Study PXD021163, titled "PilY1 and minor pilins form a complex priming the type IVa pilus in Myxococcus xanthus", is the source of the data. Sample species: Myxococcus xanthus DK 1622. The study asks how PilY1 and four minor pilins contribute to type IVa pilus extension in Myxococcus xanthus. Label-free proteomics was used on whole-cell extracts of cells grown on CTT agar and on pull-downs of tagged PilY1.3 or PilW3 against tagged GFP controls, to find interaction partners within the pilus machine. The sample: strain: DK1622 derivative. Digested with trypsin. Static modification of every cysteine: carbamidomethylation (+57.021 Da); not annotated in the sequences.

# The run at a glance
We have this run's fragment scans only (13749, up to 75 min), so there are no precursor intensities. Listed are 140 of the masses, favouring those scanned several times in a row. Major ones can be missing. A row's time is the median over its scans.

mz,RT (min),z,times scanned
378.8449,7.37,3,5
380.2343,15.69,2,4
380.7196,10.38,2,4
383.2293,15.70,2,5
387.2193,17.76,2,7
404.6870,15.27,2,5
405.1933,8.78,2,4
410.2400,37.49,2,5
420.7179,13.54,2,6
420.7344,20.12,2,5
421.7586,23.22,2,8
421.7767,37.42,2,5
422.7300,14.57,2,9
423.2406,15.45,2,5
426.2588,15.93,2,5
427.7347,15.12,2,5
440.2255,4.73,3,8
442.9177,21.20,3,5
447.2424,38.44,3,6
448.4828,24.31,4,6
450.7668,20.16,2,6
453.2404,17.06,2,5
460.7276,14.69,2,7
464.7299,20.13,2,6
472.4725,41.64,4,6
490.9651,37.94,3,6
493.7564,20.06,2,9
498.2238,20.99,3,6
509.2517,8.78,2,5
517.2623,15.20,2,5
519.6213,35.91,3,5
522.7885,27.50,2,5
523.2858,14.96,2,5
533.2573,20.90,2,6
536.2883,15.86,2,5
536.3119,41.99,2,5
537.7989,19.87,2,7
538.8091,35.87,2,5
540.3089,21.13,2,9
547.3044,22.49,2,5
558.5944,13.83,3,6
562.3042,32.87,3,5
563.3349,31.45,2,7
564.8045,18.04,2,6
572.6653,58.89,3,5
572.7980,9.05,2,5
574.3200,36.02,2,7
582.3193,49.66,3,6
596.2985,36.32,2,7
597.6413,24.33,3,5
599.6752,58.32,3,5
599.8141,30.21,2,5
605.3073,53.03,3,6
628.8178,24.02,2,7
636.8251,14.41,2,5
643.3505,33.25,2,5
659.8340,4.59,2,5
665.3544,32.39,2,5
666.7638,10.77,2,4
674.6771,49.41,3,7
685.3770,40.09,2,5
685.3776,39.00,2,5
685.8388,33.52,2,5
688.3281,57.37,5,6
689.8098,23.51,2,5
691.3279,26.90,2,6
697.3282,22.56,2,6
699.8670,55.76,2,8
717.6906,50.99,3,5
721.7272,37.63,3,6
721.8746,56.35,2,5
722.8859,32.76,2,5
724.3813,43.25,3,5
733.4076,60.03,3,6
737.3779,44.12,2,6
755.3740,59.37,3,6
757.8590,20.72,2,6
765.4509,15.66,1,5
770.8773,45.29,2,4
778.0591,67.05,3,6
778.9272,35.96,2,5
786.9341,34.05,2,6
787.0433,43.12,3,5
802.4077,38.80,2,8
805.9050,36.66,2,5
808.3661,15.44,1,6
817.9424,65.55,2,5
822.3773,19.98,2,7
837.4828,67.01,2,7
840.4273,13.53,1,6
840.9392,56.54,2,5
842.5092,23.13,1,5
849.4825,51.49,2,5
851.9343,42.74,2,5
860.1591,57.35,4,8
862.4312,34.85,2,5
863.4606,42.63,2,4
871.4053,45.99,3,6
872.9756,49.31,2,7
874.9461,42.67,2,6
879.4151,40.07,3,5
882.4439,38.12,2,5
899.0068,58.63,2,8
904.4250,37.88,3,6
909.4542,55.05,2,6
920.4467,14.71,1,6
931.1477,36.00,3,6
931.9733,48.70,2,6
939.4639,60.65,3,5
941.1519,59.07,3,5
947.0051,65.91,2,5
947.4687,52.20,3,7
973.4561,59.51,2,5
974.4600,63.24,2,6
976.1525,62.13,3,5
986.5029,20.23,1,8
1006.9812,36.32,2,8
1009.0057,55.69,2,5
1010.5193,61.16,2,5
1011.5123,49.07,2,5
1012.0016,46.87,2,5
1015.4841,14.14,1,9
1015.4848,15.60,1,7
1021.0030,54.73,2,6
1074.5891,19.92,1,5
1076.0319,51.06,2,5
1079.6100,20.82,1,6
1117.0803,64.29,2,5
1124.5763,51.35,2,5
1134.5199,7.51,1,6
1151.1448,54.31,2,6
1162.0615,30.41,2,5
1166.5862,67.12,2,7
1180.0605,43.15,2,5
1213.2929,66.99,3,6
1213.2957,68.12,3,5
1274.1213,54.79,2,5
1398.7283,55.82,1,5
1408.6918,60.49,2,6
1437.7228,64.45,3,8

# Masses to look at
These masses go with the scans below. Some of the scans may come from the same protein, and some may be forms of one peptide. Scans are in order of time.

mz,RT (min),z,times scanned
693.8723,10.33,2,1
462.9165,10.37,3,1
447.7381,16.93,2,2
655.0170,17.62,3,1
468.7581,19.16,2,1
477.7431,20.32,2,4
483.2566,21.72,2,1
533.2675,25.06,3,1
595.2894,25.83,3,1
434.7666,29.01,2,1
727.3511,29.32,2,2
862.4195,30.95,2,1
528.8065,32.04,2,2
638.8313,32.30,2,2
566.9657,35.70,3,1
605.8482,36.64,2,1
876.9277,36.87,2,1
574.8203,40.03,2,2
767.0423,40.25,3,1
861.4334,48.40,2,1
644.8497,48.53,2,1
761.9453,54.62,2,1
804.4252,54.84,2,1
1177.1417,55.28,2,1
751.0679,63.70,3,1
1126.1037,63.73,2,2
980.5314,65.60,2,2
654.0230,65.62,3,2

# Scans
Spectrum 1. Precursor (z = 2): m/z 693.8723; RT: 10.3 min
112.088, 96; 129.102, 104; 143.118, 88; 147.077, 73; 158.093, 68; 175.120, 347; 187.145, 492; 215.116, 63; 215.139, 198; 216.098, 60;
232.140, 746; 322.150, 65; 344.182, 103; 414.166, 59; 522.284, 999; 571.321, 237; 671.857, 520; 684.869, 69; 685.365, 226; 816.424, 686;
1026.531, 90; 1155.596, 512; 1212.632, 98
Top hit: TLEARPVTASEGR, fairly high
Peak assignments:
y10++ 522.284
y2 232.140
y8 816.424
b11 1155.596
a2 187.145
y1 175.120
b5 571.321
parent-NH3++ 685.365
b2 215.139
b3 344.182
b12 1212.632
Imm-R-NH3 112.088
y10-NH3 1026.531
parent-H2O++ 684.869
y1-NH3 158.093
y2-NH3 215.116

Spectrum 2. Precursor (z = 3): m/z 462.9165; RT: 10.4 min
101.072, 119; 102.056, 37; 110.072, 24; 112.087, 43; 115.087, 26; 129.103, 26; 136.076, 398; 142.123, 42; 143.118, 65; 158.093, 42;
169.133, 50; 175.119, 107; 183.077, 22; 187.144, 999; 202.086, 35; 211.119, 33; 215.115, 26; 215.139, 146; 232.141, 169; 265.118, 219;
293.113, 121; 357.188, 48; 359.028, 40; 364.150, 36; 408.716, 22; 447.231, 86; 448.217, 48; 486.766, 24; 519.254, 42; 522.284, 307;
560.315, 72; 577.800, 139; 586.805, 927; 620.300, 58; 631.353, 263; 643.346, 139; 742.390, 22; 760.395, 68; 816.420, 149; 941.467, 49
The same neutral mass as scan 1, at another charge and at about the same time. Recurring here: that scan's b2, y1, y2, y8 and y10++.
Top hit: TLEARPVTASEGR, high
Peak assignments:
a2 187.144
y11++ 586.805
y10++ 522.284
y2 232.141
y8 816.420
b2 215.139
y11-H2O++ 577.800
y12++ 643.346
y1 175.119
y6 620.300
int(EAR) 357.188
y4 448.217
Imm-R-NH3 112.087
y5 519.254
y1-NH3 158.093
Imm-E 102.056
y2-NH3 215.115
y9++ 486.766
y8++ 408.716
Probably mixed in: YEALSNAR/2 at m/z 462.23, with b2 293.113, b3 364.150, y4 447.231, y5 560.315, y6 631.353, y7 760.395

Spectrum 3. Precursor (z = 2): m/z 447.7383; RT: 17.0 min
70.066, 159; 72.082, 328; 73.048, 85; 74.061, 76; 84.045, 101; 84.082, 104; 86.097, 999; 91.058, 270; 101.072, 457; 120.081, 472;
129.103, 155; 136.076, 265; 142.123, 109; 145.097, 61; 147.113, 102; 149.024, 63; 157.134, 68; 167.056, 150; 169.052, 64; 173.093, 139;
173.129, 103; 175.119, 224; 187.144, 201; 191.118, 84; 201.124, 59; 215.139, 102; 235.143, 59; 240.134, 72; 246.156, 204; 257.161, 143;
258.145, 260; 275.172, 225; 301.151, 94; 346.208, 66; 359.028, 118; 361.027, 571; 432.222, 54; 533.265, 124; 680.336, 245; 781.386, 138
Top hit: LTFTQER, high
Peak assignments:
Imm-L/I 86.097
Imm-F 120.081
Imm-Q 101.072
y5 680.336
y1 175.119
a2 187.144
y6 781.386
y4 533.265
b2 215.139
Imm-E-H2O 84.045
Imm-T 74.061
y3 432.222

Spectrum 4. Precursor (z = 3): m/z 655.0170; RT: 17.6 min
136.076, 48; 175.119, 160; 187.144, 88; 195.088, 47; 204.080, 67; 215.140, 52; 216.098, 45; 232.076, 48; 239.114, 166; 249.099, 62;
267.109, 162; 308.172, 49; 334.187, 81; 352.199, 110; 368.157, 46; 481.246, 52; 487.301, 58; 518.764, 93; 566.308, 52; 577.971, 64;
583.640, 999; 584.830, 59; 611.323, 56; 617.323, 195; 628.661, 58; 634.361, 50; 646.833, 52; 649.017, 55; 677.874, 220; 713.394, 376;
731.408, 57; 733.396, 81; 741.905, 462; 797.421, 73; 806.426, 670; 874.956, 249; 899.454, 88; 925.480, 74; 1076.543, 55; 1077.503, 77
Top hit: LTHEQSVAIRDPEVVNR, high
Peak assignments:
y15+++ 583.640
y14++ 806.426
y13++ 741.905
y6 713.394
y15++ 874.956
y12++ 677.874
y16+++ 617.323
int(TH) 239.114
int(HE) 267.109
y1 175.119
b3 352.199
a2 187.144
b3-H2O 334.187
y13-NH3++ 733.396
y16++ 925.480
y14-H2O++ 797.421
int(HE-H2O) 249.099
y10++ 584.830
y4 487.301
parent-H2O+++ 649.017
b4 481.246
b2 215.140
y11++ 634.361
int(THE) 368.157
int(QS) 216.098

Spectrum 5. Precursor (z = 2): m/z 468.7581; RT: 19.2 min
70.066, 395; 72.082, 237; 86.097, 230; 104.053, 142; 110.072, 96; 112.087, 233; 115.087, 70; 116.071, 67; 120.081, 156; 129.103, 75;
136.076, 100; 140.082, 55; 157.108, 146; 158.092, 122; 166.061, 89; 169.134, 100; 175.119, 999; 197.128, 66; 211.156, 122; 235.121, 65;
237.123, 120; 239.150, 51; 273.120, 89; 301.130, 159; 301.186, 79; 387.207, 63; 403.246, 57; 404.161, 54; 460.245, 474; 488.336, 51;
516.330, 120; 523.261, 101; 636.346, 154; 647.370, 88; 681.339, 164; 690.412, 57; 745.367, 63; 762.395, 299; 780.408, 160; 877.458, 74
Top hit: RVFIMDR, high
Peak assignments:
y1 175.119
parent-NH3++ 460.245
b6 762.395
Imm-V 72.082
Imm-R-NH3 112.087
Imm-L/I 86.097
y5 681.339
y6 780.408
Imm-F 120.081
y1-H2O 157.108
Imm-M 104.053
y1-NH3 158.092
b4 516.330
y2-NH3 273.120
b5 647.370
b6-NH3 745.367
b3 403.246
y3-NH3 404.161
a4 488.336
b2-NH3 239.150

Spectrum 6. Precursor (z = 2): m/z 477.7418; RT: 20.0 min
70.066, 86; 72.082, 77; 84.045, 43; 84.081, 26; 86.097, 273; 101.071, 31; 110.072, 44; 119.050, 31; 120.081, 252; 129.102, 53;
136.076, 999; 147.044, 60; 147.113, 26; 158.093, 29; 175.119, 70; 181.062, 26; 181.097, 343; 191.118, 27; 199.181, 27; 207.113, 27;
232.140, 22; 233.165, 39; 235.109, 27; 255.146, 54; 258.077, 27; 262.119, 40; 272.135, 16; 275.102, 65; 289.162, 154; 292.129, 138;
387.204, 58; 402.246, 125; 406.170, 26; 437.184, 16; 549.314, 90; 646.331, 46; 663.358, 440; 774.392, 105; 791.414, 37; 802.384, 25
Top hit: YQNFIGGR, high
Peak assignments:
Imm-Y 136.076
y6 663.358
Imm-L/I 86.097
Imm-F 120.081
y3 289.162
b2 292.129
y4 402.246
y7-NH3 774.392
y5 549.314
y1 175.119
b2-NH3 275.102
y6-NH3 646.331
Imm-Q-NH3 84.045
int(NF) 262.119
y7 791.414
Imm-Q 101.071
y1-NH3 158.093
b3 406.170
y2 232.140
y3-NH3 272.135

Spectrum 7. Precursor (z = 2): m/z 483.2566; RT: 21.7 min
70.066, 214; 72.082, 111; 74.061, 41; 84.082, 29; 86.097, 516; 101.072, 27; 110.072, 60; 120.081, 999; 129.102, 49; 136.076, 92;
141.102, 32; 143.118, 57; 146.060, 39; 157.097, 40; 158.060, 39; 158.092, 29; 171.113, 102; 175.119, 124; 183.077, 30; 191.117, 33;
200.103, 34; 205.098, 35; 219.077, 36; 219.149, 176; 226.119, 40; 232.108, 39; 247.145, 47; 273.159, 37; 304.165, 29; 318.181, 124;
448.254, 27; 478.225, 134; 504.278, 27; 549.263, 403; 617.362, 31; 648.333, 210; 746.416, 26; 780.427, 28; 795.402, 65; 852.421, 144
Top hit: LGFVASSER, high
Peak assignments:
Imm-F 120.081
Imm-L/I 86.097
y5 549.263
y6 648.333
int(FV-CO) 219.149
y8 852.421
y4 478.225
b3 318.181
y1 175.119
Imm-V 72.082
b2 171.113
y7 795.402
a2 143.118
int(FV) 247.145
int(GF) 205.098
y1-NH3 158.092
y2 304.165

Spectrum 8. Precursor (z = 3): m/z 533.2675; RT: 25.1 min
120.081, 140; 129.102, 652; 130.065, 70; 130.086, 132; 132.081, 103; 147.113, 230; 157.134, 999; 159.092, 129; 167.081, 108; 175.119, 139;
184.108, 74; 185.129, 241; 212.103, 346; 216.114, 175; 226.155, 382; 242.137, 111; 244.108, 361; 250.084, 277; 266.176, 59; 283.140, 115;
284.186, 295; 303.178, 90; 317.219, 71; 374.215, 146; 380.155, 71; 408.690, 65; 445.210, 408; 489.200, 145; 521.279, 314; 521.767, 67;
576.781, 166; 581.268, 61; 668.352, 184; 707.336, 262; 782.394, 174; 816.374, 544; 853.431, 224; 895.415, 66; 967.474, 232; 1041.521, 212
Top hit: ALGWEPKPGDDDAVK, fairly high
Peak assignments:
a2 157.134
y1-H2O 129.102
y8 816.374
y13++ 707.336
b2 185.129
y1 147.113
y10 1041.521
y11-H2O++ 576.781
y1-NH3 130.086
Imm-W 159.092
y3 317.219
y8++ 408.690

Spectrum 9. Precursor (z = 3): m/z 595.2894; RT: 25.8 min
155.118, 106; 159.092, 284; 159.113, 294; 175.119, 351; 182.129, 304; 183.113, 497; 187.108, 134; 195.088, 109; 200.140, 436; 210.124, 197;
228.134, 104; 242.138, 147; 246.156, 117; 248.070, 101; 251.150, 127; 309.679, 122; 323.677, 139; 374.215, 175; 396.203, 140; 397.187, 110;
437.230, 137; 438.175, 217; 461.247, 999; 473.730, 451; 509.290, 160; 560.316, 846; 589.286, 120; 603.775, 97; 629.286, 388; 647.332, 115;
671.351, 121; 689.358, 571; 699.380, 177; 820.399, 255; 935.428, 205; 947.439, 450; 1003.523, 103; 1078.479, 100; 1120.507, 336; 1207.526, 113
Top hit: QVWLHGQDMEVSQAR, high
Peak assignments:
y4 461.247
y5 560.316
y6 689.358
b8-H2O++ 473.730
b8-NH3 947.439
a2 200.140
y11++ 629.286
y1 175.119
y10 1120.507
int(VS-CO) 159.113
Imm-W 159.092
y7 820.399
int(HGQD) 438.175
y8 935.428
b2-H2O 210.124
y3 374.215
b4-H2O 509.290
b3-H2O 396.203
b5-H2O++ 323.677
int(WLH) 437.230
int(VS) 187.108
int(LH) 251.150
y6-H2O 671.351
parent-H2O+++ 589.286
y2 246.156
b5-NH3 647.332
b10-NH3 1207.526
b3-NH3 397.187
int(HG) 195.088
b2 228.134
b9-NH3 1078.479
b10-H2O++ 603.775

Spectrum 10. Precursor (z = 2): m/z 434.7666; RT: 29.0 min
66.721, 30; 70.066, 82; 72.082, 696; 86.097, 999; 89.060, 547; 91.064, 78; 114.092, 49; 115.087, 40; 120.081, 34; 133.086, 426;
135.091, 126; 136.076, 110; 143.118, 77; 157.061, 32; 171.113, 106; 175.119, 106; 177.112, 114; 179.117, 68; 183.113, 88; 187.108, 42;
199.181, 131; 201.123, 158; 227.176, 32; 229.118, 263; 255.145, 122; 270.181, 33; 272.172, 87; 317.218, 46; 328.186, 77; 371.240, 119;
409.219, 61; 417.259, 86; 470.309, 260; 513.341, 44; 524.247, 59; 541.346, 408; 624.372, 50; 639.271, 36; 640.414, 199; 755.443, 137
Top hit: LDVAVVPR, high
Peak assignments:
Imm-L/I 86.097
Imm-V 72.082
y5 541.346
b2 229.118
y4 470.309
y6 640.414
a2 201.123
y7 755.443
y2-NH3 255.145
y3 371.240
int(VA) 171.113
y1 175.119
y2 272.172
Imm-P 70.066
int(VA-CO) 143.118
b3 328.186
int(VAV) 270.181

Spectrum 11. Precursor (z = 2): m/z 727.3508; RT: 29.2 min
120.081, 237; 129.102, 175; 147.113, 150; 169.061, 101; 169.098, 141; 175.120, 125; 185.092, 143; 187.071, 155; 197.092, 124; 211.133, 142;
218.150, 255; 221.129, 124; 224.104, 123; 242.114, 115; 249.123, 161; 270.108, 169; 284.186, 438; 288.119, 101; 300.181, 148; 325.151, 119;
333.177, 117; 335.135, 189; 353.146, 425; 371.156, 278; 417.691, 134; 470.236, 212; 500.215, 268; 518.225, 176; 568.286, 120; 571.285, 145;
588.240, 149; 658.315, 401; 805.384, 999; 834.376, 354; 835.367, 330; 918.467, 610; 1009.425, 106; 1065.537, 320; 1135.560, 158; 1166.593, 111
Top hit: EGTTFIFSTHDAK, high
Peak assignments:
y7 805.384
y8 918.467
y6 658.315
y9 1065.537
b4-H2O 371.156
y2 218.150
Imm-F 120.081
y4 470.236
b5-H2O 518.225
y1-H2O 129.102
b3-H2O 270.108
int(TF) 249.123
b2 187.071
y1 147.113
y5 571.285
int(TF-CO) 221.129
y3 333.177
y10 1166.593
b3 288.119
b2-H2O 169.061

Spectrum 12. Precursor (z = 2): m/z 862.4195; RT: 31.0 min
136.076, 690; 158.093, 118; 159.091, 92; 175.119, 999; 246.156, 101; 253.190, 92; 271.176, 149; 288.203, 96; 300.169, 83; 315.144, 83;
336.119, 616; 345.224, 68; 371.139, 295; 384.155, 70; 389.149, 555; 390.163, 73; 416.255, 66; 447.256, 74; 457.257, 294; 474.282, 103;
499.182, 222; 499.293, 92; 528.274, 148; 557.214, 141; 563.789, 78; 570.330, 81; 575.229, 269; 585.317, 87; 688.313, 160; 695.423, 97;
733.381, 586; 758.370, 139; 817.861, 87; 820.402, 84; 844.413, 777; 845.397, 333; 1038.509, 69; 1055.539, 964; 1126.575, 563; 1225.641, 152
Top hit: DGYYVAPTVFQGHNR, fairly high
Peak assignments:
y1 175.119
y9 1055.539
Imm-Y 136.076
b3 336.119
y10 1126.575
b4 499.182
y11 1225.641
y9++ 528.274
y6 758.370
y1-NH3 158.093
y10++ 563.789
int(GYY) 384.155
y9-NH3 1038.509

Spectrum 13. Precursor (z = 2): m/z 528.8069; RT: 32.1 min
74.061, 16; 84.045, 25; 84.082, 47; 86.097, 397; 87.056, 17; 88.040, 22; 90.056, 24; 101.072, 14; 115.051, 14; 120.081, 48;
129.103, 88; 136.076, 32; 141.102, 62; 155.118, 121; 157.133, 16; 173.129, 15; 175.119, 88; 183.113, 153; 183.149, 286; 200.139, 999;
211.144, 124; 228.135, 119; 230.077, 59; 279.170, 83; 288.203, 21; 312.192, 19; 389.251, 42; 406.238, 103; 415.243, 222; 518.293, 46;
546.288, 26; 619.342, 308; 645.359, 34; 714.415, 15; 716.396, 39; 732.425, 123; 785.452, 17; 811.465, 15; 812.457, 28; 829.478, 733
Top hit: NIPLTETLR, high
Peak assignments:
a2 200.139
y7 829.478
Imm-L/I 86.097
y5 619.342
int(IP-CO) 183.149
y7++ 415.243
int(IP) 211.144
y6 732.425
b2 228.135
y7-H2O++ 406.238
y1 175.119
y4 518.293
y3 389.251
y7-NH3 812.457
Imm-E-H2O 84.045
y2 288.203
int(PLT) 312.192
a1 87.056
Imm-T 74.061
y7-H2O 811.465
y6-H2O 714.415

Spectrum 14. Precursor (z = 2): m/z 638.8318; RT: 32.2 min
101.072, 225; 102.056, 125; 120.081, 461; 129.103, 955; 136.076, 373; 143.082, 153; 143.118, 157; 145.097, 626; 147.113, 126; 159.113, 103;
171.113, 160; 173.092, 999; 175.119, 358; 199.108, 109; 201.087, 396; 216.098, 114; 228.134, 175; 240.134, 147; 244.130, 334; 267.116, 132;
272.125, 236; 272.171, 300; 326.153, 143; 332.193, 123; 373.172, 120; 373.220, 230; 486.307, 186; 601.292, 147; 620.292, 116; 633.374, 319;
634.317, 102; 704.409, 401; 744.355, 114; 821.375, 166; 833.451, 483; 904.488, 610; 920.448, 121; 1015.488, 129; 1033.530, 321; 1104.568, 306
Top hit: TAAEAEAFLTPR, high
Peak assignments:
b2 173.092
a2 145.097
y8 904.488
y7 833.451
Imm-F 120.081
y6 704.409
int(AE) 201.087
y1 175.119
b3 244.130
y9 1033.530
y5 633.374
y10 1104.568
y2 272.171
int(AAE) 272.125
y3 373.220
y4 486.307
int(TP-CO) 171.113
int(AA) 143.082
Imm-E 102.056
b4 373.172
int(TP) 199.108

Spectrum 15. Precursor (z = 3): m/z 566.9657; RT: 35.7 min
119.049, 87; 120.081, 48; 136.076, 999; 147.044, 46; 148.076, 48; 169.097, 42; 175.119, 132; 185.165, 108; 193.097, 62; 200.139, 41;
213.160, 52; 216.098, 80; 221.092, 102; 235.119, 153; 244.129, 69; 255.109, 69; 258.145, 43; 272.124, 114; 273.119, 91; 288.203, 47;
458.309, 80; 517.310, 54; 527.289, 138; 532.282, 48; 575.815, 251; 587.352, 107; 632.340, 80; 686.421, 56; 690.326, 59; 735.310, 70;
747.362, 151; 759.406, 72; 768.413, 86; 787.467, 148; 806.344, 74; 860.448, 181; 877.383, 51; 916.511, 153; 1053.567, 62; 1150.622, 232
Top hit: YGTNLPHETVEAVLR, high
Peak assignments:
Imm-Y 136.076
y10++ 575.815
y10 1150.622
int(PH) 235.119
y8 916.511
y7 787.467
y9++ 527.289
y1 175.119
int(VL-CO) 185.165
y5 587.352
b2 221.092
int(GTN) 273.119
y14++ 768.413
y4 458.309
int(TN) 216.098
y14-H2O++ 759.406
int(GTN-H2O) 255.109
y9 1053.567
a2 193.097
y6 686.421
int(VL) 213.160
y2 288.203
Probably mixed in: VSAAAGDCEVR/2 at m/z 567.77, with b3 258.145, y6 735.310, y7 806.344, y8 877.383

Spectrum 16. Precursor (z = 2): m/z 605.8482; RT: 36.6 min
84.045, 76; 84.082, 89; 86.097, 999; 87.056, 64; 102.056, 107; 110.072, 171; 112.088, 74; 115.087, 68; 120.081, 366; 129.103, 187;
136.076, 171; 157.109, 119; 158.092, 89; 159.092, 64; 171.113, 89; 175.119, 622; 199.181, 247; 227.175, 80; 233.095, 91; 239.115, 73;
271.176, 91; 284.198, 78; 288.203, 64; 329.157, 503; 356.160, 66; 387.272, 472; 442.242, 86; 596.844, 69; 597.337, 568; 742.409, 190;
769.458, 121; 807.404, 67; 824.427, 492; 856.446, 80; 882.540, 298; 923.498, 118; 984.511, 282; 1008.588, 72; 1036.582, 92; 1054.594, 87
Top hit: RGDLPLGDVLR, high
Peak assignments:
Imm-L/I 86.097
y1 175.119
parent-NH3++ 597.337
b3 329.157
b8 824.427
y3 387.272
y8 882.540
y7 769.458
y1-H2O 157.109
b9 923.498
b10 1036.582
y2-NH3 271.176
y1-NH3 158.092
int(LG) 171.113
y10 1054.594
b4 442.242
Imm-R-NH3 112.088
a10 1008.588
parent-H2O++ 596.844
b8-NH3 807.404
y2 288.203

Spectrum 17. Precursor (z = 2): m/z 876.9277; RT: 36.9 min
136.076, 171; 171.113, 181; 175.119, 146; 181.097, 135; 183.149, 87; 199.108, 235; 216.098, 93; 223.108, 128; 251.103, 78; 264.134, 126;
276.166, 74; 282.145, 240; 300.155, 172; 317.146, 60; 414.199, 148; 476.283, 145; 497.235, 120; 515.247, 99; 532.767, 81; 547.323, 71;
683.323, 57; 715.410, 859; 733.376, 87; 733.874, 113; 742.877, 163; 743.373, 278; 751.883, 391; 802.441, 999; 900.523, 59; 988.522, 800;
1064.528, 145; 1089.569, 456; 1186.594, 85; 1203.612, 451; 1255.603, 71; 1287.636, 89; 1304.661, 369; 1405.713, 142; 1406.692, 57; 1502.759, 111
Top hit: YSPTTNTWSPAASLTR, high
Peak assignments:
y8 802.441
y7 715.410
y9 988.522
y10 1089.569
y11 1203.612
y14++ 751.883
y12 1304.661
y14-NH3++ 743.373
int(PTT-H2O) 282.145
int(PT) 199.108
int(PT-CO) 171.113
int(PTT) 300.155
Imm-Y 136.076
y14-H2O++ 742.877
int(PTTN) 414.199
y1 175.119
y4 476.283
y13 1405.713
int(PT-H2O) 181.097
a2 223.108
y14 1502.759
int(PTTNT) 515.247
int(TN) 216.098
y12-NH3 1287.636
y11-NH3 1186.594
b2 251.103
y2 276.166
y5 547.323
int(TTN) 317.146

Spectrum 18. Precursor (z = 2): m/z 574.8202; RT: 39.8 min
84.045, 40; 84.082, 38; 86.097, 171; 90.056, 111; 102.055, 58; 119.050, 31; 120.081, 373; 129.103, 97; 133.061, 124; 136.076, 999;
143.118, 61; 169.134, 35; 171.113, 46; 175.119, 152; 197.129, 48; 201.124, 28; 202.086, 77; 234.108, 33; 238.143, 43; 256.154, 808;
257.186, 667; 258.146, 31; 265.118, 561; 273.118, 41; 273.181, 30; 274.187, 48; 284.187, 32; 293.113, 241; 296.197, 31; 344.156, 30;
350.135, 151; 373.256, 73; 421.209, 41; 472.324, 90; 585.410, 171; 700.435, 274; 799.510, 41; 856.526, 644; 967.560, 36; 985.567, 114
Top hit: YEGVDLVVVR, high
Peak assignments:
Imm-Y 136.076
y8 856.526
a2 265.118
y6 700.435
b2 293.113
Imm-L/I 86.097
y5 585.410
y1 175.119
b3 350.135
y9 985.567
y4 472.324
y3 373.256
Imm-E 102.055
y2 274.187
y7 799.510
Imm-E-H2O 84.045
y9-H2O 967.560

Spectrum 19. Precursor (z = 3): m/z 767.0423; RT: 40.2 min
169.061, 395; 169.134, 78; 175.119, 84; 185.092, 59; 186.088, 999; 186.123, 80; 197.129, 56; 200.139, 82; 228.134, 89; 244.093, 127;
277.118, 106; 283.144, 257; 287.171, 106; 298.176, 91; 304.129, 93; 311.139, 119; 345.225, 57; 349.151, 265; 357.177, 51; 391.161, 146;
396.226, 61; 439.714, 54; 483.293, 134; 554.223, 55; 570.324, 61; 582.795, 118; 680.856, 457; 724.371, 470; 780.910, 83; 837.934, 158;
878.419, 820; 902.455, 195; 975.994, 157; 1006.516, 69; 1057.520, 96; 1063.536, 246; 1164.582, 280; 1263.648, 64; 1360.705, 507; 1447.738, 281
Top hit: GQYFENISPVTGKPFCEVAR, high
Peak assignments:
b2 186.088
y7 878.419
y12 1360.705
y13++ 724.371
y12++ 680.856
b2-NH3 169.061
y13 1447.738
y10 1164.582
b3 349.151
int(YF-CO) 283.144
y9 1063.536
y16++ 902.455
y15++ 837.934
y17++ 975.994
int(FEN) 391.161
int(PVTGK) 483.293
int(EN) 244.093
int(YF) 311.139
y10++ 582.795
int(FE) 277.118
int(TGK) 287.171
y18++ 1057.520
int(ISP) 298.176
int(NI) 228.134
y1 175.119
y14++ 780.910
int(NI-CO) 200.139
int(GK) 186.123
int(PV-CO) 169.134
y8 1006.516
y11 1263.648
int(SP) 185.092
y3 345.225
int(PV) 197.129
int(YFEN) 554.223
y7++ 439.714
int(ENI) 357.177

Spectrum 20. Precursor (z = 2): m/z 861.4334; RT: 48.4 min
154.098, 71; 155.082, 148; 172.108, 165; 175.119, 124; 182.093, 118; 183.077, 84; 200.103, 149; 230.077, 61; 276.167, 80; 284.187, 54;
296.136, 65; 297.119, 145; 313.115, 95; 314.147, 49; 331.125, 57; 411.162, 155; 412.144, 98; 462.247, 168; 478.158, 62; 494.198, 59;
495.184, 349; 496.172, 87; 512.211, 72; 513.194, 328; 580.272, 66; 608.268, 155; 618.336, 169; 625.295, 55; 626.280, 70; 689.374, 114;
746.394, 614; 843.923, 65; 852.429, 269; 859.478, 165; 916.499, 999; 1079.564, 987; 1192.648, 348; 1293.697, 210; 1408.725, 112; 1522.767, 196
Top hit: QANDTLYGLGAGVWTR, high
Peak assignments:
y9 916.499
y10 1079.564
y7 746.394
y11 1192.648
b5-NH3 513.194
parent-H2O++ 852.429
y12 1293.697
y14 1522.767
y5 618.336
y3 462.247
y8 859.478
a2 172.108
b4-H2O 411.162
b2 200.103
b3-NH3 297.119
y1 175.119
b2-H2O 182.093
y6 689.374
y13 1408.725
b4-NH3 412.144
int(NDT-H2O) 313.115
b2-NH3 183.077
y2 276.167
b5-H2O 512.211
b6-NH3 626.280
b3-H2O 296.136
int(ND) 230.077
int(NDT) 331.125
b6-H2O 625.295
b3 314.147

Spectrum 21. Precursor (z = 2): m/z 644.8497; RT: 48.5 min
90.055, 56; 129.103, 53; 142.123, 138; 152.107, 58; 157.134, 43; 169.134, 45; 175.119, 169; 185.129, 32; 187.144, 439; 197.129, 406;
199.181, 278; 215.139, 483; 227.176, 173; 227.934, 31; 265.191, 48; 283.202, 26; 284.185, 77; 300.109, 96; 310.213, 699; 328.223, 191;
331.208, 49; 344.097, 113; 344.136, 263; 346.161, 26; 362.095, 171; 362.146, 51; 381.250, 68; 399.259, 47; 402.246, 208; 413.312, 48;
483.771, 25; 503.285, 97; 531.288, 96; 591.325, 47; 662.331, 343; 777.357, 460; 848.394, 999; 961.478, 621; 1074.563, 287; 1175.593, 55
Top hit: LTLLADMEAGVR, high
Peak assignments:
y8 848.394
b3-H2O 310.213
y9 961.478
b2 215.139
y7 777.357
a2 187.144
b2-H2O 197.129
y6 662.331
y10 1074.563
int(LL-CO) 199.181
y4 402.246
b3 328.223
int(LL) 227.176
y1 175.119
y5 531.288
y3 331.208
int(TLLA) 399.259
int(LA-CO) 157.134
int(LA) 185.129

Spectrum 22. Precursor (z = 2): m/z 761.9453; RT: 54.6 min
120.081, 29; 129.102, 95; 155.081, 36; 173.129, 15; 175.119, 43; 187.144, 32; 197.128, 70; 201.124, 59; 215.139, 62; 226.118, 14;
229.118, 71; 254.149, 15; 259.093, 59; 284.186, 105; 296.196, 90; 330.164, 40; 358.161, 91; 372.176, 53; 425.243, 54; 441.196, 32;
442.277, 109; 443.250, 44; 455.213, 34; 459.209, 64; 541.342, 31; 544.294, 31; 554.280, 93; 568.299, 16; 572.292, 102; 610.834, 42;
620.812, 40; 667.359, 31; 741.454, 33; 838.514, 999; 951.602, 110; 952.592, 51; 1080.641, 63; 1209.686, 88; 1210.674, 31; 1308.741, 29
Top hit: LTVEEIPSLVPVAR, high
Peak assignments:
y8 838.514
y9 951.602
y4 442.277
b5 572.292
b5-H2O 554.280
int(VEE) 358.161
b3-H2O 296.196
y11 1209.686
int(VE) 229.118
b2-H2O 197.128
int(TVEE) 459.209
y10 1080.641
b2 215.139
int(TV) 201.124
int(EE) 259.093
b4-H2O 425.243
int(EEI) 372.176
b4 443.250
y1 175.119
int(TVE) 330.164
a2 187.144
b6-H2O 667.359
a5 544.294
y5 541.342
y12 1308.741
int(TV-CO) 173.129

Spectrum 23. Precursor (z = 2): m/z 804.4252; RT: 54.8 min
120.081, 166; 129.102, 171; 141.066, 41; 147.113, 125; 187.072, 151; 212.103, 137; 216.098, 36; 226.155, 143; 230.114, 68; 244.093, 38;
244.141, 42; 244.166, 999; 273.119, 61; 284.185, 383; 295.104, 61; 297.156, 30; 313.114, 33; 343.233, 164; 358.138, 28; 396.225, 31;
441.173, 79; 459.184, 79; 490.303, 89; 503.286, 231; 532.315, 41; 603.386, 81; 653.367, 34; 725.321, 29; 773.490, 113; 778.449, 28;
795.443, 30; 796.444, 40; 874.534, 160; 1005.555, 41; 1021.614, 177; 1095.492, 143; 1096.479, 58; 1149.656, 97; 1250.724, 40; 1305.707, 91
Top hit: ADGNTQFTGLLFVPK, high
Peak assignments:
y2 244.166
y9 1021.614
y1-H2O 129.102
Imm-F 120.081
y3 343.233
y8 874.534
b2 187.072
y2-H2O 226.155
int(TQ-H2O) 212.103
y1 147.113
y7 773.490
y10 1149.656
y4 490.303
y5 603.386
b5 459.184
b5-H2O 441.173
int(TQ) 230.114
int(GNT) 273.119
y11 1250.724
b3 244.093
a3 216.098
b4 358.138

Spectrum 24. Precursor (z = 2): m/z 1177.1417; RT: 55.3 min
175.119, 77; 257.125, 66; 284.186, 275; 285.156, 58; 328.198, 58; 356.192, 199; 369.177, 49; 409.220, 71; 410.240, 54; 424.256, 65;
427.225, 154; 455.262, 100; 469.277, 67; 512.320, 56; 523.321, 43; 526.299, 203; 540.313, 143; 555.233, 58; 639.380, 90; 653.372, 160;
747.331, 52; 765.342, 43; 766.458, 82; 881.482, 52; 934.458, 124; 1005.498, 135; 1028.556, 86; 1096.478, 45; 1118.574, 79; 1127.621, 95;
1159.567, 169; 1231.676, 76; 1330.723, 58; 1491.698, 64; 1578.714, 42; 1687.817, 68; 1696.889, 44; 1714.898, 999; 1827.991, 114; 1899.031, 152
Top hit: GGAVAVALPTGEVLLAGGTAATTAER, fairly high
Peak assignments:
y18 1714.898
b7 526.299
b5 356.192
y20 1899.031
y11 1005.498
y10 934.458
y19 1827.991
b6 455.262
b8 639.380
y12 1118.574
y1 175.119
y13 1231.676
a5 328.198
b4 285.156
y14 1330.723
y18-H2O 1696.889

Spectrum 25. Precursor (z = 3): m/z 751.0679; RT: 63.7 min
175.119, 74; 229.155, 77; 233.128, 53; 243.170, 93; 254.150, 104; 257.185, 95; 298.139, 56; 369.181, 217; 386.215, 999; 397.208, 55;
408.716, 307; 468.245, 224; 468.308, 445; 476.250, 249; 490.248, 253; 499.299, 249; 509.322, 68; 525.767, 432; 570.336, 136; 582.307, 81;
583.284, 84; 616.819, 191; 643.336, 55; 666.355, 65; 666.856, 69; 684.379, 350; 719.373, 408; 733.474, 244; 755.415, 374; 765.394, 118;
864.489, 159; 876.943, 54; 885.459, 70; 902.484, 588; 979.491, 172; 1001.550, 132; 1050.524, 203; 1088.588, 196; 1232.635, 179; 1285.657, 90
Top hit: VPAEAPPGPYALSVFANAIPGGR, fairly high
Peak assignments:
y4 386.215
y9 902.484
b8 719.373
y8 755.415
y7 684.379
y5 499.299
b5 468.245
b11 1050.524
y11 1088.588
b13-H2O 1232.635
b10 979.491
y6 570.336
y10 1001.550
int(PPGPYA) 583.284
y1 175.119
y9-NH3 885.459
int(PAE) 298.139
b4 397.208

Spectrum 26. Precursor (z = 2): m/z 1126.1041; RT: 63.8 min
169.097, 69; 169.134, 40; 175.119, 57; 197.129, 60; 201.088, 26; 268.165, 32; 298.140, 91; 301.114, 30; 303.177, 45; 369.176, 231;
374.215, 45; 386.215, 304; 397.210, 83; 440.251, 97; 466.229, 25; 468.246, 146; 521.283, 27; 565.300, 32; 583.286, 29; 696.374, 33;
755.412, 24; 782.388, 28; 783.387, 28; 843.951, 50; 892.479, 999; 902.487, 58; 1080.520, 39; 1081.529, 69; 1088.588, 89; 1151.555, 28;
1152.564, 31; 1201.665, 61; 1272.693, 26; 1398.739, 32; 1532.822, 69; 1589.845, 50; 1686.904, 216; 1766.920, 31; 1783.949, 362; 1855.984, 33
Same neutral mass as scan 25, in a different charge state and at about the same time. Recurring here: that scan's b4, b5, y1, y4, y8, y9 and y11.
Top hit: VPAEAPPGPYALSVFANAIPGGR, fairly high
Peak assignments:
y18++ 892.479
y18 1783.949
y4 386.215
int(PAEA) 369.176
y17 1686.904
b5 468.246
a5 440.251
int(PAE) 298.140
y11 1088.588
b4 397.210
y15 1532.822
int(PA) 169.097
y12 1201.665
b2 197.129
y9 902.487
y1 175.119
y17++ 843.951
y16 1589.845
a2 169.134
b6 565.300
b3 268.165
y18-NH3 1766.920
int(PPGPYA) 583.286
int(AE) 201.088
int(PAEAP) 466.229
y8 755.412

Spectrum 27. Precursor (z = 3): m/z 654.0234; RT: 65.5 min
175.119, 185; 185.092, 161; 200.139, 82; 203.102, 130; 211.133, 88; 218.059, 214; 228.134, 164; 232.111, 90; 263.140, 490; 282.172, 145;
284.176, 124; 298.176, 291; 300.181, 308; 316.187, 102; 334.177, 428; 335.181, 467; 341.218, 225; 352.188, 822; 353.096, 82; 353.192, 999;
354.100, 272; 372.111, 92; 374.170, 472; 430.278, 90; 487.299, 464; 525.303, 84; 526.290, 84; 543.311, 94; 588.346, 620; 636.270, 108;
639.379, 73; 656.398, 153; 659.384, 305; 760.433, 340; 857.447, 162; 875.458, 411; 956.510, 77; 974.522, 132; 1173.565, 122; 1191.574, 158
Top hit: TTLLNLIGCVDTATGGVVR, high
Peak assignments:
y6 588.346
y5 487.299
y9 875.458
y8 760.433
y7 659.384
b3-H2O 298.176
int(LLN) 341.218
int(GC) 218.059
y1 175.119
int(LN) 228.134
y9-H2O 857.447
b2-H2O 185.092
y12 1191.574
b6 656.398
y10 974.522
b2 203.102
y12-H2O 1173.565
b3 316.187
b5 543.311
y4 430.278
b5-H2O 525.303
b5-NH3 526.290
int(LN-CO) 200.139
y10-H2O 956.510
b6-NH3 639.379

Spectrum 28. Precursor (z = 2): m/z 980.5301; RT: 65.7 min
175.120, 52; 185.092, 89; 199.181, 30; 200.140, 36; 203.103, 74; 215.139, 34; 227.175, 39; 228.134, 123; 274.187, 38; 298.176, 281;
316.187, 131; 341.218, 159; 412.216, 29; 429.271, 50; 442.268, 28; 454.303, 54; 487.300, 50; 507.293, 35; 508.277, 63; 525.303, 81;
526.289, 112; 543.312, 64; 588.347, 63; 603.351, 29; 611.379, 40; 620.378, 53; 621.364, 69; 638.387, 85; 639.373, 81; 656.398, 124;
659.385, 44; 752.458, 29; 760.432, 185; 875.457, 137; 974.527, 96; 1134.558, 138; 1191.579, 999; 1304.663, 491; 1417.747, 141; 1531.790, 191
The same neutral mass as scan 27, at another charge and at about the same time. Recurring here: that scan's y1, y5, y6, y7, y8, y9, y10 and y12.
Top hit: TTLLNLIGCVDTATGGVVR, high
Peak assignments:
y12 1191.579
y13 1304.663
b3-H2O 298.176
y15 1531.790
y8 760.432
int(LLN) 341.218
y14 1417.747
y11 1134.558
y9 875.457
b3 316.187
b6 656.398
int(LN) 228.134
b5-NH3 526.289
y10 974.527
b2-H2O 185.092
b6-H2O 638.387
b5-H2O 525.303
b6-NH3 639.373
b2 203.103
b5 543.312
y6 588.347
int(LLNL) 454.303
y1 175.120
b4 429.271
y5 487.300
y7 659.385
int(LL) 227.175
y2 274.187
int(LN-CO) 200.140
int(TL) 215.139
int(LL-CO) 199.181
b7-NH3 752.458
int(TLLN) 442.268

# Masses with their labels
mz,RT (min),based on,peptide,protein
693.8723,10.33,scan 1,TLEARPVTASEGR,Aminopeptidase (Q1DD17)
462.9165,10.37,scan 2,TLEARPVTASEGR,Aminopeptidase (Q1DD17)
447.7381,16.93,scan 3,LTFTQER,Aminopeptidase (Q1DD17)
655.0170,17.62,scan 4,LTHEQSVAIRDPEVVNR,Uncharacterized protein (A0AAE6KUP2)
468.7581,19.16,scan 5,RVFIMDR,htpG
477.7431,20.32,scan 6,YQNFIGGR,Aldehyde dehydrogenase family protein (Q1D2C8)
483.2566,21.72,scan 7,LGFVASSER,Kelch motif/HYR domain protein (Q1CYZ9)
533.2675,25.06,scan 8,ALGWEPKPGDDDAVK,Aminopeptidase (Q1DD17)
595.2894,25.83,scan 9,QVWLHGQDMEVSQAR,Aminopeptidase (Q1DD17)
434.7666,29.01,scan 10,LDVAVVPR,Aminopeptidase (Q1DD17)
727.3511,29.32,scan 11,EGTTFIFSTHDAK,"ABC transporter, ATP-binding protein (Q1D9M3)"
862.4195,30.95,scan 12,DGYYVAPTVFQGHNR,Aldehyde dehydrogenase family protein (Q1D2C8)
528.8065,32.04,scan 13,NIPLTETLR,Ribosome hibernation promoting factor (Q1D2Z7)
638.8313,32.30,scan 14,TAAEAEAFLTPR,Aminopeptidase (Q1DD17)
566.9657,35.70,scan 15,YGTNLPHETVEAVLR,"Isocitrate dehydrogenase, NAD-dependent (Q1CYR1)"
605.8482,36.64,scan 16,RGDLPLGDVLR,Aminopeptidase (Q1DD17)
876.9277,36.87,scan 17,YSPTTNTWSPAASLTR,Kelch motif/HYR domain protein (Q1CYZ9)
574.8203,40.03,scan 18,YEGVDLVVVR,"Isocitrate dehydrogenase, NAD-dependent (Q1CYR1)"
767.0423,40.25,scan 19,GQYFENISPVTGKPFCEVAR,Aldehyde dehydrogenase family protein (Q1D2C8)
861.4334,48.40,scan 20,QANDTLYGLGAGVWTR,Aldehyde dehydrogenase family protein (Q1D2C8)
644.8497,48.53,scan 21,LTLLADMEAGVR,Aminopeptidase (Q1DD17)
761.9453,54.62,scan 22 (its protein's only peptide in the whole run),LTVEEIPSLVPVAR,Xylulokinase (Q1D8D3) (rests on one peptide)
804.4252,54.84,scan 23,ADGNTQFTGLLFVPK,htpG
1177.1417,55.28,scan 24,GGAVAVALPTGEVLLAGGTAATTAER,Kelch motif/HYR domain protein (Q1CYZ9)
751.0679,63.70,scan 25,VPAEAPPGPYALSVFANAIPGGR,Kelch motif/HYR domain protein (Q1CYZ9)
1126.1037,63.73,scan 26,VPAEAPPGPYALSVFANAIPGGR,Kelch motif/HYR domain protein (Q1CYZ9)
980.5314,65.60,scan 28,TTLLNLIGCVDTATGGVVR,"ABC transporter, ATP-binding protein (Q1D9M3)"
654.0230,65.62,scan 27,TTLLNLIGCVDTATGGVVR,"ABC transporter, ATP-binding protein (Q1D9M3)"

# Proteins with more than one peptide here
- Scans 1, 2, 3, 8, 9, 10, 14, 16 and 21: 8 peptides of Aminopeptidase (MXAN_1197, Q1DD17). These scans cover residues 82-96, 103-115, 288-295, 503-509, 598-620, 671-685 and 844-855 of its 901 residues.
- Scans 5 and 23: 2 peptides of Chaperone protein HtpG (htpG, Q1CZI7). These scans cover residues 277-291 and 311-317 of its 654 residues.
- Scans 6, 12, 19 and 20: 4 peptides of Aldehyde dehydrogenase family protein (MXAN_5040, Q1D2C8). These scans cover residues 19-26, 33-52, 381-395 and 422-437 of its 506 residues.
- Scans 7, 17, 24, 25 and 26: 4 peptides of Kelch motif/HYR domain protein (MXAN_6245, Q1CYZ9). These scans cover residues 312-320, 703-718, 914-939 and 1020-1042 of its 1339 residues.
- Scans 11, 27 and 28: 2 peptides of ABC transporter, ATP-binding protein (MXAN_2430, Q1D9M3). These scans cover residues 54-72 and 201-213 of its 247 residues.
- Scans 15 and 18: 2 peptides of Isocitrate dehydrogenase, NAD-dependent (MXAN_6337, Q1CYR1). These scans cover residues 49-63 and 110-119 of its 334 residues.